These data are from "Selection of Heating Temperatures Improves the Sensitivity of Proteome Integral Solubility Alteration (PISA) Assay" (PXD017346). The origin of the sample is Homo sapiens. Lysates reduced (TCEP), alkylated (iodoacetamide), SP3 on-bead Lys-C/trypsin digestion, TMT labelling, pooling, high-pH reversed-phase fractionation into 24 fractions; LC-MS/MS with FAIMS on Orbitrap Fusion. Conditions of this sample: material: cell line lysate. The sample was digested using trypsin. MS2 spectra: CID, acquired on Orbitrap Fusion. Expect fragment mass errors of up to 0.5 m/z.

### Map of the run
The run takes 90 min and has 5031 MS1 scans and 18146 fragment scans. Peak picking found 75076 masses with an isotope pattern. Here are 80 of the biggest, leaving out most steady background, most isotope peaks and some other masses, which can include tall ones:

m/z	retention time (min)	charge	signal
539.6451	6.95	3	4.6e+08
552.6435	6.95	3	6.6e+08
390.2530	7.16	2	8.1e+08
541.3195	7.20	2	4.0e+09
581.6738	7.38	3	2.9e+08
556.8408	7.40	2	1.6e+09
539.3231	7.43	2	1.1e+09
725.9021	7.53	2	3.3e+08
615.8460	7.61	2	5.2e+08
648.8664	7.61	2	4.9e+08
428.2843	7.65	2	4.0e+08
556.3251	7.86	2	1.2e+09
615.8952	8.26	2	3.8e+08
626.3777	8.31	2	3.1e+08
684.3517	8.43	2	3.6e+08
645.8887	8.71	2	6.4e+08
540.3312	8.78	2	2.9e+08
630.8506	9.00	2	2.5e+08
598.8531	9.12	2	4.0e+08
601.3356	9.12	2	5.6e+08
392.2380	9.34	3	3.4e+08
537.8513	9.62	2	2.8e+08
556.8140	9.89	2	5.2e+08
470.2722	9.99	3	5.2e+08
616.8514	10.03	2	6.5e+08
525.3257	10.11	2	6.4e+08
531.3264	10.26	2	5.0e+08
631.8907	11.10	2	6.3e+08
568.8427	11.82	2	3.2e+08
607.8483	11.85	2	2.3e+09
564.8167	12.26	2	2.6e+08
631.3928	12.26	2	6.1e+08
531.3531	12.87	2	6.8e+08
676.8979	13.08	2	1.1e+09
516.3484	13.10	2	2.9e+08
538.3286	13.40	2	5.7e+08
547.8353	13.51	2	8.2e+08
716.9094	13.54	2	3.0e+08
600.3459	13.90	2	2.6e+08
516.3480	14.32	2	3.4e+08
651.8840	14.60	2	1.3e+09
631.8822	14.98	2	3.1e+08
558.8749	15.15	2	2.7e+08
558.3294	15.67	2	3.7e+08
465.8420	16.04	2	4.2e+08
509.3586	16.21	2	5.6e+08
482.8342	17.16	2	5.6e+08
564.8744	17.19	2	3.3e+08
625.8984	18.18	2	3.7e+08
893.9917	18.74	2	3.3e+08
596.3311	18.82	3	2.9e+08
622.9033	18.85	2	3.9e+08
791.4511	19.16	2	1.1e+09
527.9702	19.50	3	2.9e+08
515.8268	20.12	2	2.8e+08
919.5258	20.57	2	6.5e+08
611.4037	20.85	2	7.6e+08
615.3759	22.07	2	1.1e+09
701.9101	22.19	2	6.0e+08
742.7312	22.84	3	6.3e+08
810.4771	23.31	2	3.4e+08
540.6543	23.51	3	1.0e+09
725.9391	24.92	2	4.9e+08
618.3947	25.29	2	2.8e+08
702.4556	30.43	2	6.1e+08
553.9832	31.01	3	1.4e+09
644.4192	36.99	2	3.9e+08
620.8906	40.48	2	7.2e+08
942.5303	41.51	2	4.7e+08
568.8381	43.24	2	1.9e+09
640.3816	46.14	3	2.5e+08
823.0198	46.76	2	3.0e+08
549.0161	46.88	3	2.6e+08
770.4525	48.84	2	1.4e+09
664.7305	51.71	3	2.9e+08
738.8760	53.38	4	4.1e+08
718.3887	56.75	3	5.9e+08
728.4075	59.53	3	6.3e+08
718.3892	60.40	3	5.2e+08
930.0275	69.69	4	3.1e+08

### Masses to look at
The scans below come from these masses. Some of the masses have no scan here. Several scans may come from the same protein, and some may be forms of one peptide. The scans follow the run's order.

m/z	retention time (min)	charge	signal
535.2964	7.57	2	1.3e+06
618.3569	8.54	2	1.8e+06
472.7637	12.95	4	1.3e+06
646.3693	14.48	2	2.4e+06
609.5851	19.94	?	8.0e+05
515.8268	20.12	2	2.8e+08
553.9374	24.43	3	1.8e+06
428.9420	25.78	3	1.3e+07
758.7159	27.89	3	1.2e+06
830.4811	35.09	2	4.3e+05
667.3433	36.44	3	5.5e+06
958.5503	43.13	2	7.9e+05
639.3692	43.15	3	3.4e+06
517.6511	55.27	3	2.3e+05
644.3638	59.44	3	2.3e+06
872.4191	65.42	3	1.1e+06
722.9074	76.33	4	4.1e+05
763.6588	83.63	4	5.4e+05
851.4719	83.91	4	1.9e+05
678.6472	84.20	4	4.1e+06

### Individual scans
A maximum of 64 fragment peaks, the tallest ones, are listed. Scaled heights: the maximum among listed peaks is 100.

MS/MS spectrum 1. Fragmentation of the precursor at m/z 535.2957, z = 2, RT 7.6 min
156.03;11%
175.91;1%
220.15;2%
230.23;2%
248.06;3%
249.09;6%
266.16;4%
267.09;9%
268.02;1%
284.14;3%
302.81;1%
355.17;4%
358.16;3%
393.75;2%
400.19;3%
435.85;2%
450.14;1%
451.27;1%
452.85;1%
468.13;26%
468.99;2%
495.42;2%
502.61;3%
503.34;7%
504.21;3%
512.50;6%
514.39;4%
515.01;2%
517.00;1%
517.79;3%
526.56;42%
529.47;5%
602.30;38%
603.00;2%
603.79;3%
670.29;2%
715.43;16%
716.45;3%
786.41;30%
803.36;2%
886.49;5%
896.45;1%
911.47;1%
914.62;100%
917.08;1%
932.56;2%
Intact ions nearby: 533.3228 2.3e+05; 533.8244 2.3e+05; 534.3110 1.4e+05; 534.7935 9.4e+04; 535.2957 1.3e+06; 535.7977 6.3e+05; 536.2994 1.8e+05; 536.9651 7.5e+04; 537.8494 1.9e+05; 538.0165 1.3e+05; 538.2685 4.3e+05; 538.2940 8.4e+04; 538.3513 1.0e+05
Likeliest peptide: [+229.1629]-GISDLAQH
Match confidence: 99%
Alternative assignments: none found
Marked peaks:
156.03;11% "y1"
175.91;1% "n/a"
220.15;2% "n/a"
230.23;2% "n/a"
248.06;3% "n/a"
249.09;6% "n/a"
266.16;4% "y2-H2O"
267.09;9% "y2-NH3"
268.02;1% "n/a"
284.14;3% "y2"
302.81;1% "n/a"
355.17;4% "y3"
358.16;3% "n/a"
393.75;2% "n/a"
400.19;3% "b2"
435.85;2% "n/a"
450.14;1% "n/a"
451.27;1% "n/a"
452.85;1% "n/a"
468.13;26% "y4"
468.99;2% "y4 M+1"
495.42;2% "n/a"
502.61;3% "n/a"
503.34;7% "n/a"
504.21;3% "n/a"
512.50;6% "n/a"
514.39;4% "n/a"
515.01;2% "n/a"
517.00;1% "n/a"
517.79;3% "n/a"
526.56;42% "parent-H2O^2"
529.47;5% "n/a"
602.30;38% "b4"
603.00;2% "n/a"
603.79;3% "n/a"
670.29;2% "y6"
715.43;16% "b5"
716.45;3% "b5 M+1"
786.41;30% "b6"
803.36;2% "n/a"
886.49;5% "a7"
896.45;1% "b7-H2O"
911.47;1% "n/a"
914.62;100% "b7"
917.08;1% "n/a"
932.56;2% "n/a"

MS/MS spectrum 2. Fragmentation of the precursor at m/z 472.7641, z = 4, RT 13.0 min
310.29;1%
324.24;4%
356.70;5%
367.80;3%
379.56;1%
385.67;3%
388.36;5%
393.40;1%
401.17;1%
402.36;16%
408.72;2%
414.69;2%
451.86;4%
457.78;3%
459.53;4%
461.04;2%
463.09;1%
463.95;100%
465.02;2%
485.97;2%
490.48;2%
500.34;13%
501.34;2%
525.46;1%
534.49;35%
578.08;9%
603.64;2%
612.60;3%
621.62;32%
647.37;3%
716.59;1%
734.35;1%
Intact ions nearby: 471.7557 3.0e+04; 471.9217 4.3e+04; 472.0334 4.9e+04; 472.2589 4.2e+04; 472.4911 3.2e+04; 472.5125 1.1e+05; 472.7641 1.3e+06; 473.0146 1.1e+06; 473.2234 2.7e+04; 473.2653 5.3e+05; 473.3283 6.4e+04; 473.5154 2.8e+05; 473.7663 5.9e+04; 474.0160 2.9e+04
Likeliest peptide: [+229.1629]-GNVFSSPT[-18.0106]AAGTPNK[+229.1629]
Match confidence: 65%
Alternative assignments: [+229.1629]-GNVFSS[-18.0106]PTAAGTPNK[+229.1629], probability 20%; other, probability 15%
Marked peaks, taking the likeliest candidate:
310.29;1% "n/a"
324.24;4% "n/a"
356.70;5% "n/a"
367.80;3% "n/a"
379.56;1% "n/a"
385.67;3% "n/a"
388.36;5% "n/a"
393.40;1% "n/a"
401.17;1% "n/a"
402.36;16% "b6-H2O^2"
408.72;2% "n/a"
414.69;2% "n/a"
451.86;4% "n/a"
457.78;3% "n/a"
459.53;4% "n/a"
461.04;2% "n/a"
463.09;1% "n/a"
463.95;100% "n/a"
465.02;2% "n/a"
485.97;2% "n/a"
490.48;2% "y2"
500.34;13% "b3"
501.34;2% "n/a"
525.46;1% "n/a"
534.49;35% "y9^2"
578.08;9% "y10^2"
603.64;2% "n/a"
612.60;3% "n/a"
621.62;32% "y11^2"
647.37;3% "b4"
716.59;1% "n/a"
734.35;1% "n/a"

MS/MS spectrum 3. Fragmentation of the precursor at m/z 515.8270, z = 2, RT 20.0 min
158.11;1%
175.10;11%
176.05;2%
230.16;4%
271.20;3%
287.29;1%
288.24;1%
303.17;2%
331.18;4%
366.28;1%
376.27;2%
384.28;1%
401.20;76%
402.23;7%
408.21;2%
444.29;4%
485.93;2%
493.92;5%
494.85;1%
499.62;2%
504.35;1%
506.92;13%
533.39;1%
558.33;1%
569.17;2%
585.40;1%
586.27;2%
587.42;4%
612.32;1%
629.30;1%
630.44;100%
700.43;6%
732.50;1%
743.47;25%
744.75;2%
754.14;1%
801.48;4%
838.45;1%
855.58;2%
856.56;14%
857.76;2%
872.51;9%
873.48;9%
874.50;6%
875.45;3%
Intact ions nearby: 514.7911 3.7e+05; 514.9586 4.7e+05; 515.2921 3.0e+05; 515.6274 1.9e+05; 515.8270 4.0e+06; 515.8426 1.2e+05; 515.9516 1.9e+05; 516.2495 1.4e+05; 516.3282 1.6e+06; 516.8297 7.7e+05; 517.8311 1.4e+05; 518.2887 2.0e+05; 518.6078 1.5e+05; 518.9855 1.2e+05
Likeliest peptide: [+229.1629]-TIADIIR
Match confidence: 90%
Alternative assignments: none found
Marked peaks:
158.11;1% "n/a"
175.10;11% "y1"
176.05;2% "n/a"
230.16;4% "n/a"
271.20;3% "y2-NH3"
287.29;1% "n/a"
288.24;1% "n/a"
303.17;2% "n/a"
331.18;4% "b1"
366.28;1% "n/a"
376.27;2% "n/a"
384.28;1% "n/a"
401.20;76% "y3"
402.23;7% "y3 M+1"
408.21;2% "n/a"
444.29;4% "b2"
485.93;2% "n/a"
493.92;5% "n/a"
494.85;1% "n/a"
499.62;2% "n/a"
504.35;1% "n/a"
506.92;13% "parent-H2O^2"
533.39;1% "n/a"
558.33;1% "n/a"
569.17;2% "n/a"
585.40;1% "n/a"
586.27;2% "n/a"
587.42;4% "y5"
612.32;1% "n/a"
629.30;1% "n/a"
630.44;100% "b4"
700.43;6% "y6"
732.50;1% "n/a"
743.47;25% "b5"
744.75;2% "n/a"
754.14;1% "n/a"
801.48;4% "n/a"
838.45;1% "n/a"
855.58;2% "n/a"
856.56;14% "b6"
857.76;2% "b6 M+1"
872.51;9% "n/a"
873.48;9% "n/a"
874.50;6% "n/a"
875.45;3% "n/a"

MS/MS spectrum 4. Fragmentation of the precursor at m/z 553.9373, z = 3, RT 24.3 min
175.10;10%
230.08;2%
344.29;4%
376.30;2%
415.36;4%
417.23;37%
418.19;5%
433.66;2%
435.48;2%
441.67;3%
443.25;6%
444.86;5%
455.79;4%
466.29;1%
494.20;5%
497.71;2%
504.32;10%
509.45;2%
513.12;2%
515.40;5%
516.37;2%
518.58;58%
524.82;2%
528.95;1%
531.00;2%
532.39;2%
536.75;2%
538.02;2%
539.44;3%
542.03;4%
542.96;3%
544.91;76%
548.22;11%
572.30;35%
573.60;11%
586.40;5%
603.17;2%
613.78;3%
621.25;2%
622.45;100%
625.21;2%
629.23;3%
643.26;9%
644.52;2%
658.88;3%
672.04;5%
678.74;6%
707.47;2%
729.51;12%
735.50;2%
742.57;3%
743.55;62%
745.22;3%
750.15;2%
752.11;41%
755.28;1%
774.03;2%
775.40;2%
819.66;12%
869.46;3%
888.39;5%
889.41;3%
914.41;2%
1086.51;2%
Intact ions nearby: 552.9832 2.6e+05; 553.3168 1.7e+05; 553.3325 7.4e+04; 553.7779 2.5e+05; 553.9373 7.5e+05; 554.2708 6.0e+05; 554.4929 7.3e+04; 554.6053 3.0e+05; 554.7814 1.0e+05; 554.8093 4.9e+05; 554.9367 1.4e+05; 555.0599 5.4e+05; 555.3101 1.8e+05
Likeliest peptide: not identified

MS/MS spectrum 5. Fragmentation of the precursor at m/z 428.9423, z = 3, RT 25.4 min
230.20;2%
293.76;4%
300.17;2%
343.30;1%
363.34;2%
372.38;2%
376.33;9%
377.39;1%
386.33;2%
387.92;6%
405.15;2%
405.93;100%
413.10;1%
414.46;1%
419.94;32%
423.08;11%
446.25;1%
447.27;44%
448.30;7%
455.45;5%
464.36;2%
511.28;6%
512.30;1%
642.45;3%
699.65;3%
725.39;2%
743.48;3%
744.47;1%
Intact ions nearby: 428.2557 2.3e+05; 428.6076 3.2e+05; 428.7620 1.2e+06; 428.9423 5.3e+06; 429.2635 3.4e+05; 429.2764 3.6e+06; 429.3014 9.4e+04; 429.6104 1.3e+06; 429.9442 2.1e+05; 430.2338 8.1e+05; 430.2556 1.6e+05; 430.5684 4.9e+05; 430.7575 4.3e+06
Likeliest peptide: [+229.1629]-IPAMT[-18.0106]IAK[+229.1629]
Match confidence: 80%
Alternative assignments: other, probability 20%
Marked peaks:
230.20;2% "n/a"
293.76;4% "n/a"
300.17;2% "n/a"
343.30;1% "b1"
363.34;2% "n/a"
372.38;2% "n/a"
376.33;9% "y1"
377.39;1% "y1 M+1"
386.33;2% "n/a"
387.92;6% "y5^2"
405.15;2% "n/a"
405.93;100% "n/a"
413.10;1% "n/a"
414.46;1% "n/a"
419.94;32% "b6^2"
423.08;11% "n/a"
446.25;1% "n/a"
447.27;44% "y2"
448.30;7% "y2 M+1"
455.45;5% "b7^2"
464.36;2% "n/a"
511.28;6% "b3"
512.30;1% "b3 M+1"
642.45;3% "b4"
699.65;3% "n/a"
725.39;2% "b5"
743.48;3% "n/a"
744.47;1% "n/a"

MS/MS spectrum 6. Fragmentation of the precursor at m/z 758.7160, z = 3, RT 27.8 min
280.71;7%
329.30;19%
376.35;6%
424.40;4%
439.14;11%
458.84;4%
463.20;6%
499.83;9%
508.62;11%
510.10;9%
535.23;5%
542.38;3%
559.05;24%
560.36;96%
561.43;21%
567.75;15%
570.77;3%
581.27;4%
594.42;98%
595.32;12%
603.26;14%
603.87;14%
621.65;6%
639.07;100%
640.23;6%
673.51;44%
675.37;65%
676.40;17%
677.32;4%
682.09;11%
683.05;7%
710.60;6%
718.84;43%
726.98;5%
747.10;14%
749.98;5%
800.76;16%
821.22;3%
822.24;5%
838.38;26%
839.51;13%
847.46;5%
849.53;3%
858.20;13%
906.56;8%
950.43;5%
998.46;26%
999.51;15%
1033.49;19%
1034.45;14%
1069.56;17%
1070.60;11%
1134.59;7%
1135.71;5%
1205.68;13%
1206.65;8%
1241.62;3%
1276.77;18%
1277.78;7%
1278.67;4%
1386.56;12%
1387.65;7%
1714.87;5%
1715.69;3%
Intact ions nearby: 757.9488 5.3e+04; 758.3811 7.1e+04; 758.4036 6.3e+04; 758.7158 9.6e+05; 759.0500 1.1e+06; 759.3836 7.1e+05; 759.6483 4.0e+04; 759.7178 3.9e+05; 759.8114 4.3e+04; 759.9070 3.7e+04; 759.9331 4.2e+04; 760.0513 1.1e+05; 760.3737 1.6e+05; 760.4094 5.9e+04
Likeliest peptide: [+229.1629]-VPC[+57.0215]NFSVTAAC[+57.0215]YDPSK[+229.1629]
Match confidence: 99%
Alternative assignments: none found
Marked peaks:
280.71;7% "y3^2"
329.30;19% "b1"
376.35;6% "y1"
424.40;4% "n/a"
439.14;11% "n/a"
458.84;4% "n/a"
463.20;6% "y2"
499.83;9% "y6^2"
508.62;11% "n/a"
510.10;9% "n/a"
535.23;5% "y7^2"
542.38;3% "y3-H2O"
559.05;24% "b8-H2O^2"
560.36;96% "y3"
561.43;21% "y3 M+1"
567.75;15% "b8^2"
570.77;3% "y8^2"
581.27;4% "n/a"
594.42;98% "b9-H2O^2"
595.32;12% "n/a"
603.26;14% "b9^2"
603.87;14% "n/a"
621.65;6% "n/a"
639.07;100% "b10^2"
640.23;6% "n/a"
673.51;44% "n/a"
675.37;65% "y4"
676.40;17% "y4 M+1"
677.32;4% "n/a"
682.09;11% "n/a"
683.05;7% "n/a"
710.60;6% "n/a"
718.84;43% "b11^2"
726.98;5% "n/a"
747.10;14% "n/a"
749.98;5% "n/a"
800.76;16% "b12^2"
821.22;3% "n/a"
822.24;5% "n/a"
838.38;26% "y5"
839.51;13% "y5 M+1"
847.46;5% "b5"
849.53;3% "n/a"
858.20;13% "b13^2"
906.56;8% "b14^2"
950.43;5% "b15^2"
998.46;26% "y6"
999.51;15% "y6 M+1"
1033.49;19% "b7"
1034.45;14% "b7 M+1"
1069.56;17% "y7"
1070.60;11% "y7 M+1"
1134.59;7% "b8"
1135.71;5% "b8 M+1"
1205.68;13% "b9"
1206.65;8% "b9 M+1"
1241.62;3% "y9"
1276.77;18% "b10"
1277.78;7% "b10 M+1"
1278.67;4% "n/a"
1386.56;12% "n/a"
1387.65;7% "n/a"
1714.87;5% "b13"
1715.69;3% "b13 M+1"

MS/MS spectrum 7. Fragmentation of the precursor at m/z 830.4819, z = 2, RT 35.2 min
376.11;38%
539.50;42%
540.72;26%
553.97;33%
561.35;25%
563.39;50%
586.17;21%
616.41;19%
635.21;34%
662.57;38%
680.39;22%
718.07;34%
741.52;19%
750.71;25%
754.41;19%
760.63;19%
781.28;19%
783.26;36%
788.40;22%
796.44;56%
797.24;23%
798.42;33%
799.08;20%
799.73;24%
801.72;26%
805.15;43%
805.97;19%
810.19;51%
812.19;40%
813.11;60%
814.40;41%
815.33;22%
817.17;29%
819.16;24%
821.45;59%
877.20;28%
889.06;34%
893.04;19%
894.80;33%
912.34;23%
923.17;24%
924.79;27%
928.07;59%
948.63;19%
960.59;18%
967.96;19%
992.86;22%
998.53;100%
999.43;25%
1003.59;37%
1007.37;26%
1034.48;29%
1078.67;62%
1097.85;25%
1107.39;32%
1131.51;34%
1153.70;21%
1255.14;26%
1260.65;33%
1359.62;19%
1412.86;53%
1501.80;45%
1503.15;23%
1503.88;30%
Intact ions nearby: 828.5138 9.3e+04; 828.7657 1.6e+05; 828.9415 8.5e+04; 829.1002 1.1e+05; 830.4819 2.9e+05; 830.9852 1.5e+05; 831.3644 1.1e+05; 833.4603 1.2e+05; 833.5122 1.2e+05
Likeliest peptide: [+229.1629]-GLYVYSLQMK[+229.1629]
Match confidence: 99%
Alternative assignments: none found
Marked peaks:
376.11;38% "y1"
539.50;42% "n/a"
540.72;26% "n/a"
553.97;33% "n/a"
561.35;25% "n/a"
563.39;50% "b3"
586.17;21% "n/a"
616.41;19% "n/a"
635.21;34% "y3"
662.57;38% "b4"
680.39;22% "n/a"
718.07;34% "n/a"
741.52;19% "n/a"
750.71;25% "n/a"
754.41;19% "n/a"
760.63;19% "n/a"
781.28;19% "n/a"
783.26;36% "n/a"
788.40;22% "n/a"
796.44;56% "n/a"
797.24;23% "n/a"
798.42;33% "n/a"
799.08;20% "n/a"
799.73;24% "n/a"
801.72;26% "n/a"
805.15;43% "n/a"
805.97;19% "n/a"
810.19;51% "n/a"
812.19;40% "n/a"
813.11;60% "n/a"
814.40;41% "n/a"
815.33;22% "n/a"
817.17;29% "n/a"
819.16;24% "n/a"
821.45;59% "parent-H2O^2"
877.20;28% "n/a"
889.06;34% "n/a"
893.04;19% "n/a"
894.80;33% "n/a"
912.34;23% "b6"
923.17;24% "n/a"
924.79;27% "n/a"
928.07;59% "n/a"
948.63;19% "n/a"
960.59;18% "n/a"
967.96;19% "n/a"
992.86;22% "n/a"
998.53;100% "y6"
999.43;25% "y6 M+1"
1003.59;37% "n/a"
1007.37;26% "n/a"
1034.48;29% "n/a"
1078.67;62% "n/a"
1097.85;25% "n/a"
1107.39;32% "n/a"
1131.51;34% "n/a"
1153.70;21% "b8"
1255.14;26% "n/a"
1260.65;33% "y8"
1359.62;19% "n/a"
1412.86;53% "n/a"
1501.80;45% "n/a"
1503.15;23% "n/a"
1503.88;30% "n/a"

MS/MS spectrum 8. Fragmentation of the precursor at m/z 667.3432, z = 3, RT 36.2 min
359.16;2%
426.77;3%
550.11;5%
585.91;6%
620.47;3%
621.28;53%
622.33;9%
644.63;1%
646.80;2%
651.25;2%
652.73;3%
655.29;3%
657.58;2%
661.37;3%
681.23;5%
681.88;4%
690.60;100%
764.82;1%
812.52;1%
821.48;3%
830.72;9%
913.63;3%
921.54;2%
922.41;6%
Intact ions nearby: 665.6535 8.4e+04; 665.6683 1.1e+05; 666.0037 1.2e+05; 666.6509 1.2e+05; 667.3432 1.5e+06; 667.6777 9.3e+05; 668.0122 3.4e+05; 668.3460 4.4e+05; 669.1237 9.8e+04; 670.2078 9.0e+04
Likeliest peptide: [+229.1629]-EFDPTITDASLSLPSR and a sodium ion in place of a proton (+21.982 Da), position not fixed by the fragments
Match confidence: 40%
Alternative assignments: other, probability 60%
Marked peaks:
359.16;2% "n/a"
426.77;3% "n/a"
550.11;5% "n/a"
585.91;6% "b8^2"
620.47;3% "n/a"
621.28;53% "b3 or b9^2"
622.33;9% "n/a"
644.63;1% "n/a"
646.80;2% "n/a"
651.25;2% "n/a"
652.73;3% "n/a"
655.29;3% "y6-NH3"
657.58;2% "n/a"
661.37;3% "parent-H2O^3"
681.23;5% "n/a"
681.88;4% "n/a"
690.60;100% "y13^2"
764.82;1% "n/a"
812.52;1% "n/a"
821.48;3% "n/a"
830.72;9% "y8"
913.63;3% "b15^2"
921.54;2% "n/a"
922.41;6% "n/a"

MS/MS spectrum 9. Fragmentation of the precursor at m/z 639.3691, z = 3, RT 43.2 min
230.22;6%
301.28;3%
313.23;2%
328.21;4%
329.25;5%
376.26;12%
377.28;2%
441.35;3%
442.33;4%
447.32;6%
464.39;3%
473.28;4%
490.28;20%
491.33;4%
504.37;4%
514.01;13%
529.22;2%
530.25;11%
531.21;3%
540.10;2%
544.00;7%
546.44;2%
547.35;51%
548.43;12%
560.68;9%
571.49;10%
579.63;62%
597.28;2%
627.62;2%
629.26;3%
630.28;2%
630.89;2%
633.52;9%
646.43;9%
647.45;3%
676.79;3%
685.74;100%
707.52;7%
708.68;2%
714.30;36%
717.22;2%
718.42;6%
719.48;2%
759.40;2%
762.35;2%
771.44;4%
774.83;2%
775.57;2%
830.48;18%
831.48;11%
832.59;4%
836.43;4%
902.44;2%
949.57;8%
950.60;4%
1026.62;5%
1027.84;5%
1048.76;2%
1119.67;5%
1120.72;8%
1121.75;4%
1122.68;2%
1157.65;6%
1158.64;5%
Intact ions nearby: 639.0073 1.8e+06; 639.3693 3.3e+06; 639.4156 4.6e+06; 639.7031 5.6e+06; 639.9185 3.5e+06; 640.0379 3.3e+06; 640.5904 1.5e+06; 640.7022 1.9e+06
Likeliest peptide: [+229.1629]-GSVEDIPVMLVGNK[+229.1629]
Match confidence: 99%
Alternative assignments: none found
Marked peaks:
230.22;6% "n/a"
301.28;3% "n/a"
313.23;2% "n/a"
328.21;4% "n/a"
329.25;5% "n/a"
376.26;12% "y1"
377.28;2% "y1 M+1"
441.35;3% "n/a"
442.33;4% "n/a"
447.32;6% "n/a"
464.39;3% "b7^2"
473.28;4% "n/a"
490.28;20% "y2"
491.33;4% "y2 M+1"
504.37;4% "n/a"
514.01;13% "b8^2"
529.22;2% "n/a"
530.25;11% "y3-NH3"
531.21;3% "y3-NH3 M+1"
540.10;2% "n/a"
544.00;7% "y8^2"
546.44;2% "n/a"
547.35;51% "y3"
548.43;12% "y3 M+1"
560.68;9% "n/a"
571.49;10% "n/a"
579.63;62% "b9^2"
597.28;2% "n/a"
627.62;2% "n/a"
629.26;3% "n/a"
630.28;2% "n/a"
630.89;2% "n/a"
633.52;9% "parent-H2O^3"
646.43;9% "y4"
647.45;3% "y4 M+1"
676.79;3% "n/a"
685.74;100% "b11^2"
707.52;7% "n/a"
708.68;2% "n/a"
714.30;36% "b12^2"
717.22;2% "n/a"
718.42;6% "n/a"
719.48;2% "n/a"
759.40;2% "n/a"
762.35;2% "n/a"
771.44;4% "n/a"
774.83;2% "n/a"
775.57;2% "n/a"
830.48;18% "b6"
831.48;11% "b6 M+1"
832.59;4% "n/a"
836.43;4% "n/a"
902.44;2% "n/a"
949.57;8% "n/a"
950.60;4% "n/a"
1026.62;5% "b8"
1027.84;5% "n/a"
1048.76;2% "n/a"
1119.67;5% "n/a"
1120.72;8% "n/a"
1121.75;4% "n/a"
1122.68;2% "n/a"
1157.65;6% "b9"
1158.64;5% "b9 M+1"

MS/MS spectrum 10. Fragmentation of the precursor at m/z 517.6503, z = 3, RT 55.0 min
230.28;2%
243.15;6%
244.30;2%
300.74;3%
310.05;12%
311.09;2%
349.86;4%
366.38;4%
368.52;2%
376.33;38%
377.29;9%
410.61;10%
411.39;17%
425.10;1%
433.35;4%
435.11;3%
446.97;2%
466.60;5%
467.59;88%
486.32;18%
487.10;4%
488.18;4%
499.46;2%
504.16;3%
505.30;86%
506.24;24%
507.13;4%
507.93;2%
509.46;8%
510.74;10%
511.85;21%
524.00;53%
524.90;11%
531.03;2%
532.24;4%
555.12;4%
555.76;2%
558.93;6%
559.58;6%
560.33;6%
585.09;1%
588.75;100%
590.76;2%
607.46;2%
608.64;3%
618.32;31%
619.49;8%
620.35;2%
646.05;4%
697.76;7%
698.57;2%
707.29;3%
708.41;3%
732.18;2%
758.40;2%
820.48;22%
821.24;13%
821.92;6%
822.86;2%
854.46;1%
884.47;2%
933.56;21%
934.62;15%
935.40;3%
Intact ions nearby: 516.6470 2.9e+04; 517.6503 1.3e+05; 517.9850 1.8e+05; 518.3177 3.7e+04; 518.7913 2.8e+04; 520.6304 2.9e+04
Likeliest peptide: [+229.1629]-C[+57.0215]GIFLILEK[+229.1629]
Match confidence: 99%
Alternative assignments: none found
Marked peaks:
230.28;2% "n/a"
243.15;6% "n/a"
244.30;2% "n/a"
300.74;3% "n/a"
310.05;12% "y3^2"
311.09;2% "n/a"
349.86;4% "n/a"
366.38;4% "y4^2"
368.52;2% "n/a"
376.33;38% "y1"
377.29;9% "y1 M+1"
410.61;10% "b5^2"
411.39;17% "n/a"
425.10;1% "n/a"
433.35;4% "n/a"
435.11;3% "n/a"
446.97;2% "n/a"
466.60;5% "n/a"
467.59;88% "b6^2"
486.32;18% "n/a"
487.10;4% "n/a"
488.18;4% "n/a"
499.46;2% "n/a"
504.16;3% "n/a"
505.30;86% "y2"
506.24;24% "y2 M+1"
507.13;4% "n/a"
507.93;2% "n/a"
509.46;8% "n/a"
510.74;10% "n/a"
511.85;21% "parent-H2O^3"
524.00;53% "b7^2"
524.90;11% "n/a"
531.03;2% "n/a"
532.24;4% "a3"
555.12;4% "n/a"
555.76;2% "n/a"
558.93;6% "n/a"
559.58;6% "n/a"
560.33;6% "n/a"
585.09;1% "n/a"
588.75;100% "b8^2"
590.76;2% "n/a"
607.46;2% "n/a"
608.64;3% "n/a"
618.32;31% "y3"
619.49;8% "y3 M+1"
620.35;2% "n/a"
646.05;4% "n/a"
697.76;7% "n/a"
698.57;2% "n/a"
707.29;3% "n/a"
708.41;3% "n/a"
732.18;2% "n/a"
758.40;2% "n/a"
820.48;22% "b5"
821.24;13% "n/a"
821.92;6% "n/a"
822.86;2% "n/a"
854.46;1% "n/a"
884.47;2% "n/a"
933.56;21% "b6"
934.62;15% "b6 M+1"
935.40;3% "n/a"

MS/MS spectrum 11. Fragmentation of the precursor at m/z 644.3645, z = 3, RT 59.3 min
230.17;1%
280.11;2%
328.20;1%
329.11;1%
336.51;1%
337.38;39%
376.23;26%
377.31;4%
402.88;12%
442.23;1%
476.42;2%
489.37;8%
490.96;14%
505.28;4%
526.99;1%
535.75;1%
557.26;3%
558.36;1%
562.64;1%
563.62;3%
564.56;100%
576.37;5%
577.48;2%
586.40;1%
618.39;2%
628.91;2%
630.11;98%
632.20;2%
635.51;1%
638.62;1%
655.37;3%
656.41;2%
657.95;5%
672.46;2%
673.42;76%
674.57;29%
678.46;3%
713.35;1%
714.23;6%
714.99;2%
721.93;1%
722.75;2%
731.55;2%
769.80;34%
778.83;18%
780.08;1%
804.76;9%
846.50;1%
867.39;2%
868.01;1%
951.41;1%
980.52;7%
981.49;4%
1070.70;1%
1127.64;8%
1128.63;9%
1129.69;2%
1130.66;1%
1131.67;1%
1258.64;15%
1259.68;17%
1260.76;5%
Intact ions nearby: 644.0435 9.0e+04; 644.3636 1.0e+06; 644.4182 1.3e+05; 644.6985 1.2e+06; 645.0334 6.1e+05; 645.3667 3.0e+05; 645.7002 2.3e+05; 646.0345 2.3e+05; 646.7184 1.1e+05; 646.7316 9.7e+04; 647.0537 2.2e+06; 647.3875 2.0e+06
Likeliest peptide: [+229.1629]-VPYYDLFMPSLK[+229.1629]
Match confidence: 98%
Alternative assignments: none found
Marked peaks:
230.17;1% "n/a"
280.11;2% "n/a"
328.20;1% "n/a"
329.11;1% "n/a"
336.51;1% "n/a"
337.38;39% "y4^2"
376.23;26% "y1"
377.31;4% "y1 M+1"
402.88;12% "y5^2"
442.23;1% "n/a"
476.42;2% "y6^2"
489.37;8% "y2"
490.96;14% "b6^2"
505.28;4% "n/a"
526.99;1% "n/a"
535.75;1% "n/a"
557.26;3% "n/a"
558.36;1% "n/a"
562.64;1% "n/a"
563.62;3% "n/a"
564.56;100% "b7^2"
576.37;5% "y3"
577.48;2% "y3 M+1"
586.40;1% "n/a"
618.39;2% "n/a"
628.91;2% "n/a"
630.11;98% "b8^2"
632.20;2% "n/a"
635.51;1% "n/a"
638.62;1% "n/a"
655.37;3% "y4-H2O"
656.41;2% "n/a"
657.95;5% "n/a"
672.46;2% "n/a"
673.42;76% "y4"
674.57;29% "y4 M+1"
678.46;3% "b9^2"
713.35;1% "n/a"
714.23;6% "n/a"
714.99;2% "n/a"
721.93;1% "n/a"
722.75;2% "n/a"
731.55;2% "n/a"
769.80;34% "n/a"
778.83;18% "b11^2"
780.08;1% "n/a"
804.76;9% "n/a"
846.50;1% "n/a"
867.39;2% "n/a"
868.01;1% "n/a"
951.41;1% "n/a"
980.52;7% "b6"
981.49;4% "b6 M+1"
1070.70;1% "n/a"
1127.64;8% "b7"
1128.63;9% "n/a"
1129.69;2% "n/a"
1130.66;1% "n/a"
1131.67;1% "n/a"
1258.64;15% "b8"
1259.68;17% "n/a"
1260.76;5% "n/a"

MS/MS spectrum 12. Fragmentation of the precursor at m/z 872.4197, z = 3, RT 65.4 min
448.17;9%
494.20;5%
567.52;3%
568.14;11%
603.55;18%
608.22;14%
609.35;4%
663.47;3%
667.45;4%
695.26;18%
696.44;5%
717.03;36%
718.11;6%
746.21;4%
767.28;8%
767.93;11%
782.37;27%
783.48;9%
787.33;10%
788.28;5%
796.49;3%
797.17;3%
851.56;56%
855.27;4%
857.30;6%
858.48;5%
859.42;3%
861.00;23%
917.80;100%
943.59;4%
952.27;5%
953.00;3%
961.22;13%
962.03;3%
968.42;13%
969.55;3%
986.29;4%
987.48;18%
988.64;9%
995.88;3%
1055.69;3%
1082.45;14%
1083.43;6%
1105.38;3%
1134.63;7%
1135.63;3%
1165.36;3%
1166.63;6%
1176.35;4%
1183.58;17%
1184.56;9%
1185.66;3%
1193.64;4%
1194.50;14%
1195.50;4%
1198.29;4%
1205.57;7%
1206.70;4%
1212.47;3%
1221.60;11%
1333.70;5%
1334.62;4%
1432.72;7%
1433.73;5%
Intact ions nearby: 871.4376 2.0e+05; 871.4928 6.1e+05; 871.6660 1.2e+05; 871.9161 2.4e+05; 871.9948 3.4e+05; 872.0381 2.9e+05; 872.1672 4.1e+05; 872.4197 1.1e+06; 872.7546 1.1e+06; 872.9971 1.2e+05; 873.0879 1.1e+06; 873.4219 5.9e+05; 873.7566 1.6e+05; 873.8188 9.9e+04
Likeliest peptide: [+229.1629]-SEDLIAEFAQVTNWSSC[+57.0215]C[+57.0215]LR
Match confidence: 99%
Alternative assignments: none found
Marked peaks:
448.17;9% "y3"
494.20;5% "n/a"
567.52;3% "n/a"
568.14;11% "n/a"
603.55;18% "b9^2"
608.22;14% "y4"
609.35;4% "y4 M+1"
663.47;3% "n/a"
667.45;4% "b10^2"
695.26;18% "y5"
696.44;5% "y5 M+1"
717.03;36% "b11^2"
718.11;6% "n/a"
746.21;4% "n/a"
767.28;8% "b12^2"
767.93;11% "n/a"
782.37;27% "y6"
783.48;9% "y6 M+1"
787.33;10% "b5"
788.28;5% "b5 M+1"
796.49;3% "n/a"
797.17;3% "n/a"
851.56;56% "n/a"
855.27;4% "n/a"
857.30;6% "n/a"
858.48;5% "n/a"
859.42;3% "n/a"
861.00;23% "n/a"
917.80;100% "b14^2"
943.59;4% "n/a"
952.27;5% "n/a"
953.00;3% "n/a"
961.22;13% "b15^2"
962.03;3% "n/a"
968.42;13% "y7"
969.55;3% "n/a"
986.29;4% "n/a"
987.48;18% "b7"
988.64;9% "b7 M+1"
995.88;3% "n/a"
1055.69;3% "n/a"
1082.45;14% "y8"
1083.43;6% "y8 M+1"
1105.38;3% "n/a"
1134.63;7% "b8"
1135.63;3% "b8 M+1"
1165.36;3% "y9-H2O"
1166.63;6% "n/a"
1176.35;4% "n/a"
1183.58;17% "y9"
1184.56;9% "y9 M+1"
1185.66;3% "n/a"
1193.64;4% "n/a"
1194.50;14% "n/a"
1195.50;4% "n/a"
1198.29;4% "n/a"
1205.57;7% "b9"
1206.70;4% "b9 M+1"
1212.47;3% "n/a"
1221.60;11% "n/a"
1333.70;5% "b10"
1334.62;4% "b10 M+1"
1432.72;7% "b11"
1433.73;5% "b11 M+1"

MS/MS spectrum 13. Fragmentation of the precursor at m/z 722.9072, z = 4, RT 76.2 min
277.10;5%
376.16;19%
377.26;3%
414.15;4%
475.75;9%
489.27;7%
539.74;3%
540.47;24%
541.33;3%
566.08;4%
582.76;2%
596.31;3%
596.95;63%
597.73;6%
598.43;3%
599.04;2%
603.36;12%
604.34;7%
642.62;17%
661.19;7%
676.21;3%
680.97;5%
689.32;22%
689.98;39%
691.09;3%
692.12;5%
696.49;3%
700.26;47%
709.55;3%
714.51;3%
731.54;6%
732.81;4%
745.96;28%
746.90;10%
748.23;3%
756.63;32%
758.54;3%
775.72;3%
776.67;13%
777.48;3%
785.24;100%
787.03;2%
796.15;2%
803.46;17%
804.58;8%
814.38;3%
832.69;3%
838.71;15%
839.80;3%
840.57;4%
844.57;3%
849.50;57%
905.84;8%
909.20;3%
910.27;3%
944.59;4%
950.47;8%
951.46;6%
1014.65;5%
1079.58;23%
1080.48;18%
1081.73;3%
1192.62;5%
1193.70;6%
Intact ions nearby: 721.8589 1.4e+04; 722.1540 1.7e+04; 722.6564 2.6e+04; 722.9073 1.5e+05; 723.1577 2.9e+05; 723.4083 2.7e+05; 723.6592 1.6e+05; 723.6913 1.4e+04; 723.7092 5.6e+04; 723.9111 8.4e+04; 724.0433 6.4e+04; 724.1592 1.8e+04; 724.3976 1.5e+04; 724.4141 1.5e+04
Likeliest peptide: [+229.1629]-TEETLFEIQGIDPIASAIQNLK[+229.1629]
Match confidence: 99%
Alternative assignments: none found
Marked peaks:
277.10;5% "n/a"
376.16;19% "y1"
377.26;3% "y1 M+1"
414.15;4% "n/a"
475.75;9% "b6^2"
489.27;7% "y2"
539.74;3% "n/a"
540.47;24% "b7^2"
541.33;3% "n/a"
566.08;4% "n/a"
582.76;2% "n/a"
596.31;3% "n/a"
596.95;63% "b8^2"
597.73;6% "n/a"
598.43;3% "n/a"
599.04;2% "n/a"
603.36;12% "y3"
604.34;7% "n/a"
642.62;17% "y10^2"
661.19;7% "n/a"
676.21;3% "n/a"
680.97;5% "n/a"
689.32;22% "b10^2"
689.98;39% "n/a"
691.09;3% "n/a"
692.12;5% "n/a"
696.49;3% "n/a"
700.26;47% "y11^2"
709.55;3% "n/a"
714.51;3% "n/a"
731.54;6% "y4"
732.81;4% "n/a"
745.96;28% "b11^2"
746.90;10% "n/a"
748.23;3% "n/a"
756.63;32% "y12^2"
758.54;3% "n/a"
775.72;3% "n/a"
776.67;13% "n/a"
777.48;3% "n/a"
785.24;100% "y13^2"
787.03;2% "n/a"
796.15;2% "n/a"
803.46;17% "b5 or b12^2"
804.58;8% "n/a"
814.38;3% "n/a"
832.69;3% "n/a"
838.71;15% "n/a"
839.80;3% "n/a"
840.57;4% "n/a"
844.57;3% "y5"
849.50;57% "n/a"
905.84;8% "n/a"
909.20;3% "n/a"
910.27;3% "n/a"
944.59;4% "n/a"
950.47;8% "b6"
951.46;6% "b6 M+1"
1014.65;5% "n/a"
1079.58;23% "b7 or b18^2"
1080.48;18% "n/a"
1081.73;3% "n/a"
1192.62;5% "b8"
1193.70;6% "n/a"

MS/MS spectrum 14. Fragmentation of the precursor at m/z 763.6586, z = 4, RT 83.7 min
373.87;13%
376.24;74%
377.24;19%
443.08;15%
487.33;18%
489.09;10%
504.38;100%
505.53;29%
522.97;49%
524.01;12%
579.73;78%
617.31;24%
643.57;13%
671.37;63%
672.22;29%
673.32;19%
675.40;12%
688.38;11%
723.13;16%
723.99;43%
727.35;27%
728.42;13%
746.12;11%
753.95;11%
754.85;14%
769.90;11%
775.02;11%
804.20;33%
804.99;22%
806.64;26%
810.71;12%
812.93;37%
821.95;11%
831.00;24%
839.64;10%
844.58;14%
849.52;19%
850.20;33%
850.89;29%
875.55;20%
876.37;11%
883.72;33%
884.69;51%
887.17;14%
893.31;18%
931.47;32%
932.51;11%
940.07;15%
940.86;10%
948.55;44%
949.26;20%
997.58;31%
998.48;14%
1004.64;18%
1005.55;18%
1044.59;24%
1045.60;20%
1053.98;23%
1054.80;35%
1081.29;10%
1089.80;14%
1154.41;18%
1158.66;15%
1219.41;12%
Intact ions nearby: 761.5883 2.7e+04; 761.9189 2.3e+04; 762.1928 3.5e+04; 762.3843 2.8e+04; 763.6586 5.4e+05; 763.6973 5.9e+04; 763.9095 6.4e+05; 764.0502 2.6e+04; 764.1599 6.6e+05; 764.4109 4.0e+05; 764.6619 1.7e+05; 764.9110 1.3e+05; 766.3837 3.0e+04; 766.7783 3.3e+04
Likeliest peptide: [+229.1629]-NVEVPYLLQC[+57.0215]TMSDILAEELQK[+229.1629]
Match confidence: 99%
Alternative assignments: none found
Marked peaks:
373.87;13% "y4^2"
376.24;74% "y1"
377.24;19% "y1 M+1"
443.08;15% "n/a"
487.33;18% "y2-NH3"
489.09;10% "n/a"
504.38;100% "y2"
505.53;29% "y2 M+1"
522.97;49% "b7^2"
524.01;12% "n/a"
579.73;78% "n/a"
617.31;24% "y3"
643.57;13% "n/a"
671.37;63% "b4"
672.22;29% "b4 M+1"
673.32;19% "n/a"
675.40;12% "n/a"
688.38;11% "n/a"
723.13;16% "n/a"
723.99;43% "n/a"
727.35;27% "n/a"
728.42;13% "n/a"
746.12;11% "n/a"
753.95;11% "n/a"
754.85;14% "n/a"
769.90;11% "n/a"
775.02;11% "n/a"
804.20;33% "y12^2"
804.99;22% "n/a"
806.64;26% "n/a"
810.71;12% "n/a"
812.93;37% "n/a"
821.95;11% "n/a"
831.00;24% "n/a"
839.64;10% "b12^2"
844.58;14% "n/a"
849.52;19% "n/a"
850.20;33% "n/a"
850.89;29% "n/a"
875.55;20% "y5"
876.37;11% "y5 M+1"
883.72;33% "n/a"
884.69;51% "n/a"
887.17;14% "n/a"
893.31;18% "n/a"
931.47;32% "b6"
932.51;11% "b6 M+1"
940.07;15% "n/a"
940.86;10% "n/a"
948.55;44% "n/a"
949.26;20% "n/a"
997.58;31% "n/a"
998.48;14% "n/a"
1004.64;18% "y15^2"
1005.55;18% "n/a"
1044.59;24% "b7"
1045.60;20% "b7 M+1"
1053.98;23% "b16^2"
1054.80;35% "n/a"
1081.29;10% "n/a"
1089.80;14% "n/a"
1154.41;18% "n/a"
1158.66;15% "n/a"
1219.41;12% "n/a"

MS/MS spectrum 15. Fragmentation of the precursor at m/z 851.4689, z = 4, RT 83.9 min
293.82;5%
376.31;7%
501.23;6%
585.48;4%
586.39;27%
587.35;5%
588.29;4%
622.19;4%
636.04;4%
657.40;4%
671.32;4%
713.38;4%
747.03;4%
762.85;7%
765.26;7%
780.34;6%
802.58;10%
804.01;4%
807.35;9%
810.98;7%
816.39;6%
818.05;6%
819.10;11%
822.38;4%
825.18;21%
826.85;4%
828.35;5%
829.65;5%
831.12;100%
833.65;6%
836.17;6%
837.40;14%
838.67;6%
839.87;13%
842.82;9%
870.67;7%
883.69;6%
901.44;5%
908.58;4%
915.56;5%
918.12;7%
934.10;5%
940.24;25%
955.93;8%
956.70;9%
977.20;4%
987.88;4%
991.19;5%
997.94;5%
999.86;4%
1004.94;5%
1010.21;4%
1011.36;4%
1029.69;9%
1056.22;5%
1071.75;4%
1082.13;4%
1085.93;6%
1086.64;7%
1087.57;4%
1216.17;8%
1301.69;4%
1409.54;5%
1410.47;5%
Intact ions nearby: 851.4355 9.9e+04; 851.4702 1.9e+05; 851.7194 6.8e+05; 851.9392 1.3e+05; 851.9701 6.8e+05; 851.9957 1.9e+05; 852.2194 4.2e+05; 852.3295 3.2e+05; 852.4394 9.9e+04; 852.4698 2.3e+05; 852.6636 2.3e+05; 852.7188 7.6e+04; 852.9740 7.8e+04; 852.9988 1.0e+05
Likeliest peptide: [+229.1629]-GEQILLSDNAASLAVQAFLQMC[+57.0215]NLPIK[+229.1629]
Match confidence: 90%
Alternative assignments: none found
Marked peaks:
293.82;5% "n/a"
376.31;7% "y1"
501.23;6% "n/a"
585.48;4% "n/a"
586.39;27% "y3"
587.35;5% "y3 M+1"
588.29;4% "n/a"
622.19;4% "n/a"
636.04;4% "n/a"
657.40;4% "b4"
671.32;4% "n/a"
713.38;4% "n/a"
747.03;4% "n/a"
762.85;7% "n/a"
765.26;7% "n/a"
780.34;6% "n/a"
802.58;10% "n/a"
804.01;4% "n/a"
807.35;9% "b14^2"
810.98;7% "n/a"
816.39;6% "n/a"
818.05;6% "n/a"
819.10;11% "n/a"
822.38;4% "n/a"
825.18;21% "n/a"
826.85;4% "n/a"
828.35;5% "n/a"
829.65;5% "n/a"
831.12;100% "n/a"
833.65;6% "n/a"
836.17;6% "n/a"
837.40;14% "n/a"
838.67;6% "n/a"
839.87;13% "n/a"
842.82;9% "n/a"
870.67;7% "n/a"
883.69;6% "b6"
901.44;5% "n/a"
908.58;4% "n/a"
915.56;5% "n/a"
918.12;7% "n/a"
934.10;5% "n/a"
940.24;25% "n/a"
955.93;8% "b17^2"
956.70;9% "n/a"
977.20;4% "n/a"
987.88;4% "n/a"
991.19;5% "n/a"
997.94;5% "n/a"
999.86;4% "n/a"
1004.94;5% "n/a"
1010.21;4% "n/a"
1011.36;4% "n/a"
1029.69;9% "b18^2"
1056.22;5% "n/a"
1071.75;4% "n/a"
1082.13;4% "n/a"
1085.93;6% "n/a"
1086.64;7% "n/a"
1087.57;4% "n/a"
1216.17;8% "n/a"
1301.69;4% "n/a"
1409.54;5% "n/a"
1410.47;5% "n/a"

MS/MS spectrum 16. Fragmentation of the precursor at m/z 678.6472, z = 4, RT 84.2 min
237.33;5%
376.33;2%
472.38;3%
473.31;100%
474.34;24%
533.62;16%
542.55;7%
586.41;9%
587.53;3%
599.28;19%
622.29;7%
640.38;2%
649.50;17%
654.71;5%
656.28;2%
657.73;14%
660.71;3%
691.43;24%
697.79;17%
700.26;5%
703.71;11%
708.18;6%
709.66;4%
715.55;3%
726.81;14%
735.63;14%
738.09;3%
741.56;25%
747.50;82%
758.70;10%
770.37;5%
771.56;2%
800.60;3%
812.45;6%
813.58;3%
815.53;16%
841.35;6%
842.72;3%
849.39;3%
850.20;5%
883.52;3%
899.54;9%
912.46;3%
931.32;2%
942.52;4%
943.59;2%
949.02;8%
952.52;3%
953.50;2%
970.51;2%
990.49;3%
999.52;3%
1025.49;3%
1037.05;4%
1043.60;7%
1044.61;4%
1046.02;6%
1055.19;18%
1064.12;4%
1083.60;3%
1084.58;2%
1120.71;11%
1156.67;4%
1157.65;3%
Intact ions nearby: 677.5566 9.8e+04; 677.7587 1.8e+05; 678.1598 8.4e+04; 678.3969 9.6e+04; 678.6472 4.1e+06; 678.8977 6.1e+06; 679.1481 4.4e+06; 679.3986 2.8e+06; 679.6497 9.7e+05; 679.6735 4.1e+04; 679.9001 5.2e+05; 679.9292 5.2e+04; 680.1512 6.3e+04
Likeliest peptide: TALLDAAGVASLLTTAEVVVTEIPK[+229.1629]
Match confidence: 98%
Alternative assignments: none found
Marked peaks:
237.33;5% "n/a"
376.33;2% "y1"
472.38;3% "n/a"
473.31;100% "y2"
474.34;24% "y2 M+1"
533.62;16% "b12-H2O^2"
542.55;7% "n/a"
586.41;9% "y3"
587.53;3% "y3 M+1"
599.28;19% "b13^2"
622.29;7% "n/a"
640.38;2% "n/a"
649.50;17% "b14^2"
654.71;5% "n/a"
656.28;2% "b7"
657.73;14% "y10^2"
660.71;3% "n/a"
691.43;24% "n/a"
697.79;17% "n/a"
700.26;5% "n/a"
703.71;11% "n/a"
708.18;6% "n/a"
709.66;4% "n/a"
715.55;3% "y4"
726.81;14% "b16-H2O^2 or b16-NH3^2"
735.63;14% "b16^2"
738.09;3% "n/a"
741.56;25% "n/a"
747.50;82% "n/a"
758.70;10% "y12^2"
770.37;5% "n/a"
771.56;2% "n/a"
800.60;3% "n/a"
812.45;6% "b9"
813.58;3% "b9 M+1"
815.53;16% "n/a"
841.35;6% "n/a"
842.72;3% "n/a"
849.39;3% "n/a"
850.20;5% "n/a"
883.52;3% "b10"
899.54;9% "n/a"
912.46;3% "n/a"
931.32;2% "n/a"
942.52;4% "n/a"
943.59;2% "n/a"
949.02;8% "n/a"
952.52;3% "b11-H2O"
953.50;2% "b11-H2O M+1"
970.51;2% "b11"
990.49;3% "n/a"
999.52;3% "n/a"
1025.49;3% "n/a"
1037.05;4% "n/a"
1043.60;7% "n/a"
1044.61;4% "n/a"
1046.02;6% "n/a"
1055.19;18% "n/a"
1064.12;4% "n/a"
1083.60;3% "b12"
1084.58;2% "n/a"
1120.71;11% "n/a"
1156.67;4% "n/a"
1157.65;3% "n/a"

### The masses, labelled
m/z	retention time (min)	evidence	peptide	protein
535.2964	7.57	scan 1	[+229.1629]-GISDLAQH	CCT3
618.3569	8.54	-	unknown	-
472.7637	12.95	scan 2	[+229.1629]-GNVFSSPT[-18.0106]AAGTPNK[+229.1629] (site uncertain)	CALD1 (or a close relative)
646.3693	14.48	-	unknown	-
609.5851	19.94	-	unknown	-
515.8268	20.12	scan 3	[+229.1629]-TIADIIR	CCT3 (or a close relative)
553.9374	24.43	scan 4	unknown	-
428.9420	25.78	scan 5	[+229.1629]-IPAMT[-18.0106]IAK[+229.1629] (uncertain)	HSPD1, if the peptide is right
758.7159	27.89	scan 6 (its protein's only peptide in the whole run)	[+229.1629]-VPC[+57.0215]NFSVTAAC[+57.0215]YDPSK[+229.1629]	DBR1 (rests on one peptide)
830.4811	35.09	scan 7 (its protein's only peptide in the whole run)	[+229.1629]-GLYVYSLQMK[+229.1629]	WDR41 (rests on one peptide)
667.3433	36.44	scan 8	[+229.1629]-EFDPTITDASLSLPSR + a sodium ion in place of a proton (+21.982 Da) (site open) (only a guess)	CALD1 (or a close relative), if the peptide is right
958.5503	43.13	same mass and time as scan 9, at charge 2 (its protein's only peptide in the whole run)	[+229.1629]-GSVEDIPVMLVGNK[+229.1629]	DIRAS1 (rests on one peptide)
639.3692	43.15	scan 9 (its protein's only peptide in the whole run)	[+229.1629]-GSVEDIPVMLVGNK[+229.1629]	DIRAS1 (rests on one peptide)
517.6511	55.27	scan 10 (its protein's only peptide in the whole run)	[+229.1629]-C[+57.0215]GIFLILEK[+229.1629]	PCID2 (rests on one peptide)
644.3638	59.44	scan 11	[+229.1629]-VPYYDLFMPSLK[+229.1629]	IPO5 (or a close relative)
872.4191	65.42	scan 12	[+229.1629]-SEDLIAEFAQVTNWSSC[+57.0215]C[+57.0215]LR	AAAS
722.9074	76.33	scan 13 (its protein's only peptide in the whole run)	[+229.1629]-TEETLFEIQGIDPIASAIQNLK[+229.1629]	TANK (rests on one peptide)
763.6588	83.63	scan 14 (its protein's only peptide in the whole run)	[+229.1629]-NVEVPYLLQC[+57.0215]TMSDILAEELQK[+229.1629]	PHLPP1 (rests on one peptide)
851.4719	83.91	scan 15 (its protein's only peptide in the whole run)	[+229.1629]-GEQILLSDNAASLAVQAFLQMC[+57.0215]NLPIK[+229.1629]	MTX2 (rests on one peptide)
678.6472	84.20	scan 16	TALLDAAGVASLLTTAEVVVTEIPK[+229.1629]	HSPD1

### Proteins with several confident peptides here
- Scans 1 and 3: 2 peptides of T-complex protein 1 subunit gamma (CCT3, P49368). These scans cover residues 32-38 and 295-302 of its 545 residues. 1 of the peptides could also come from a close relative.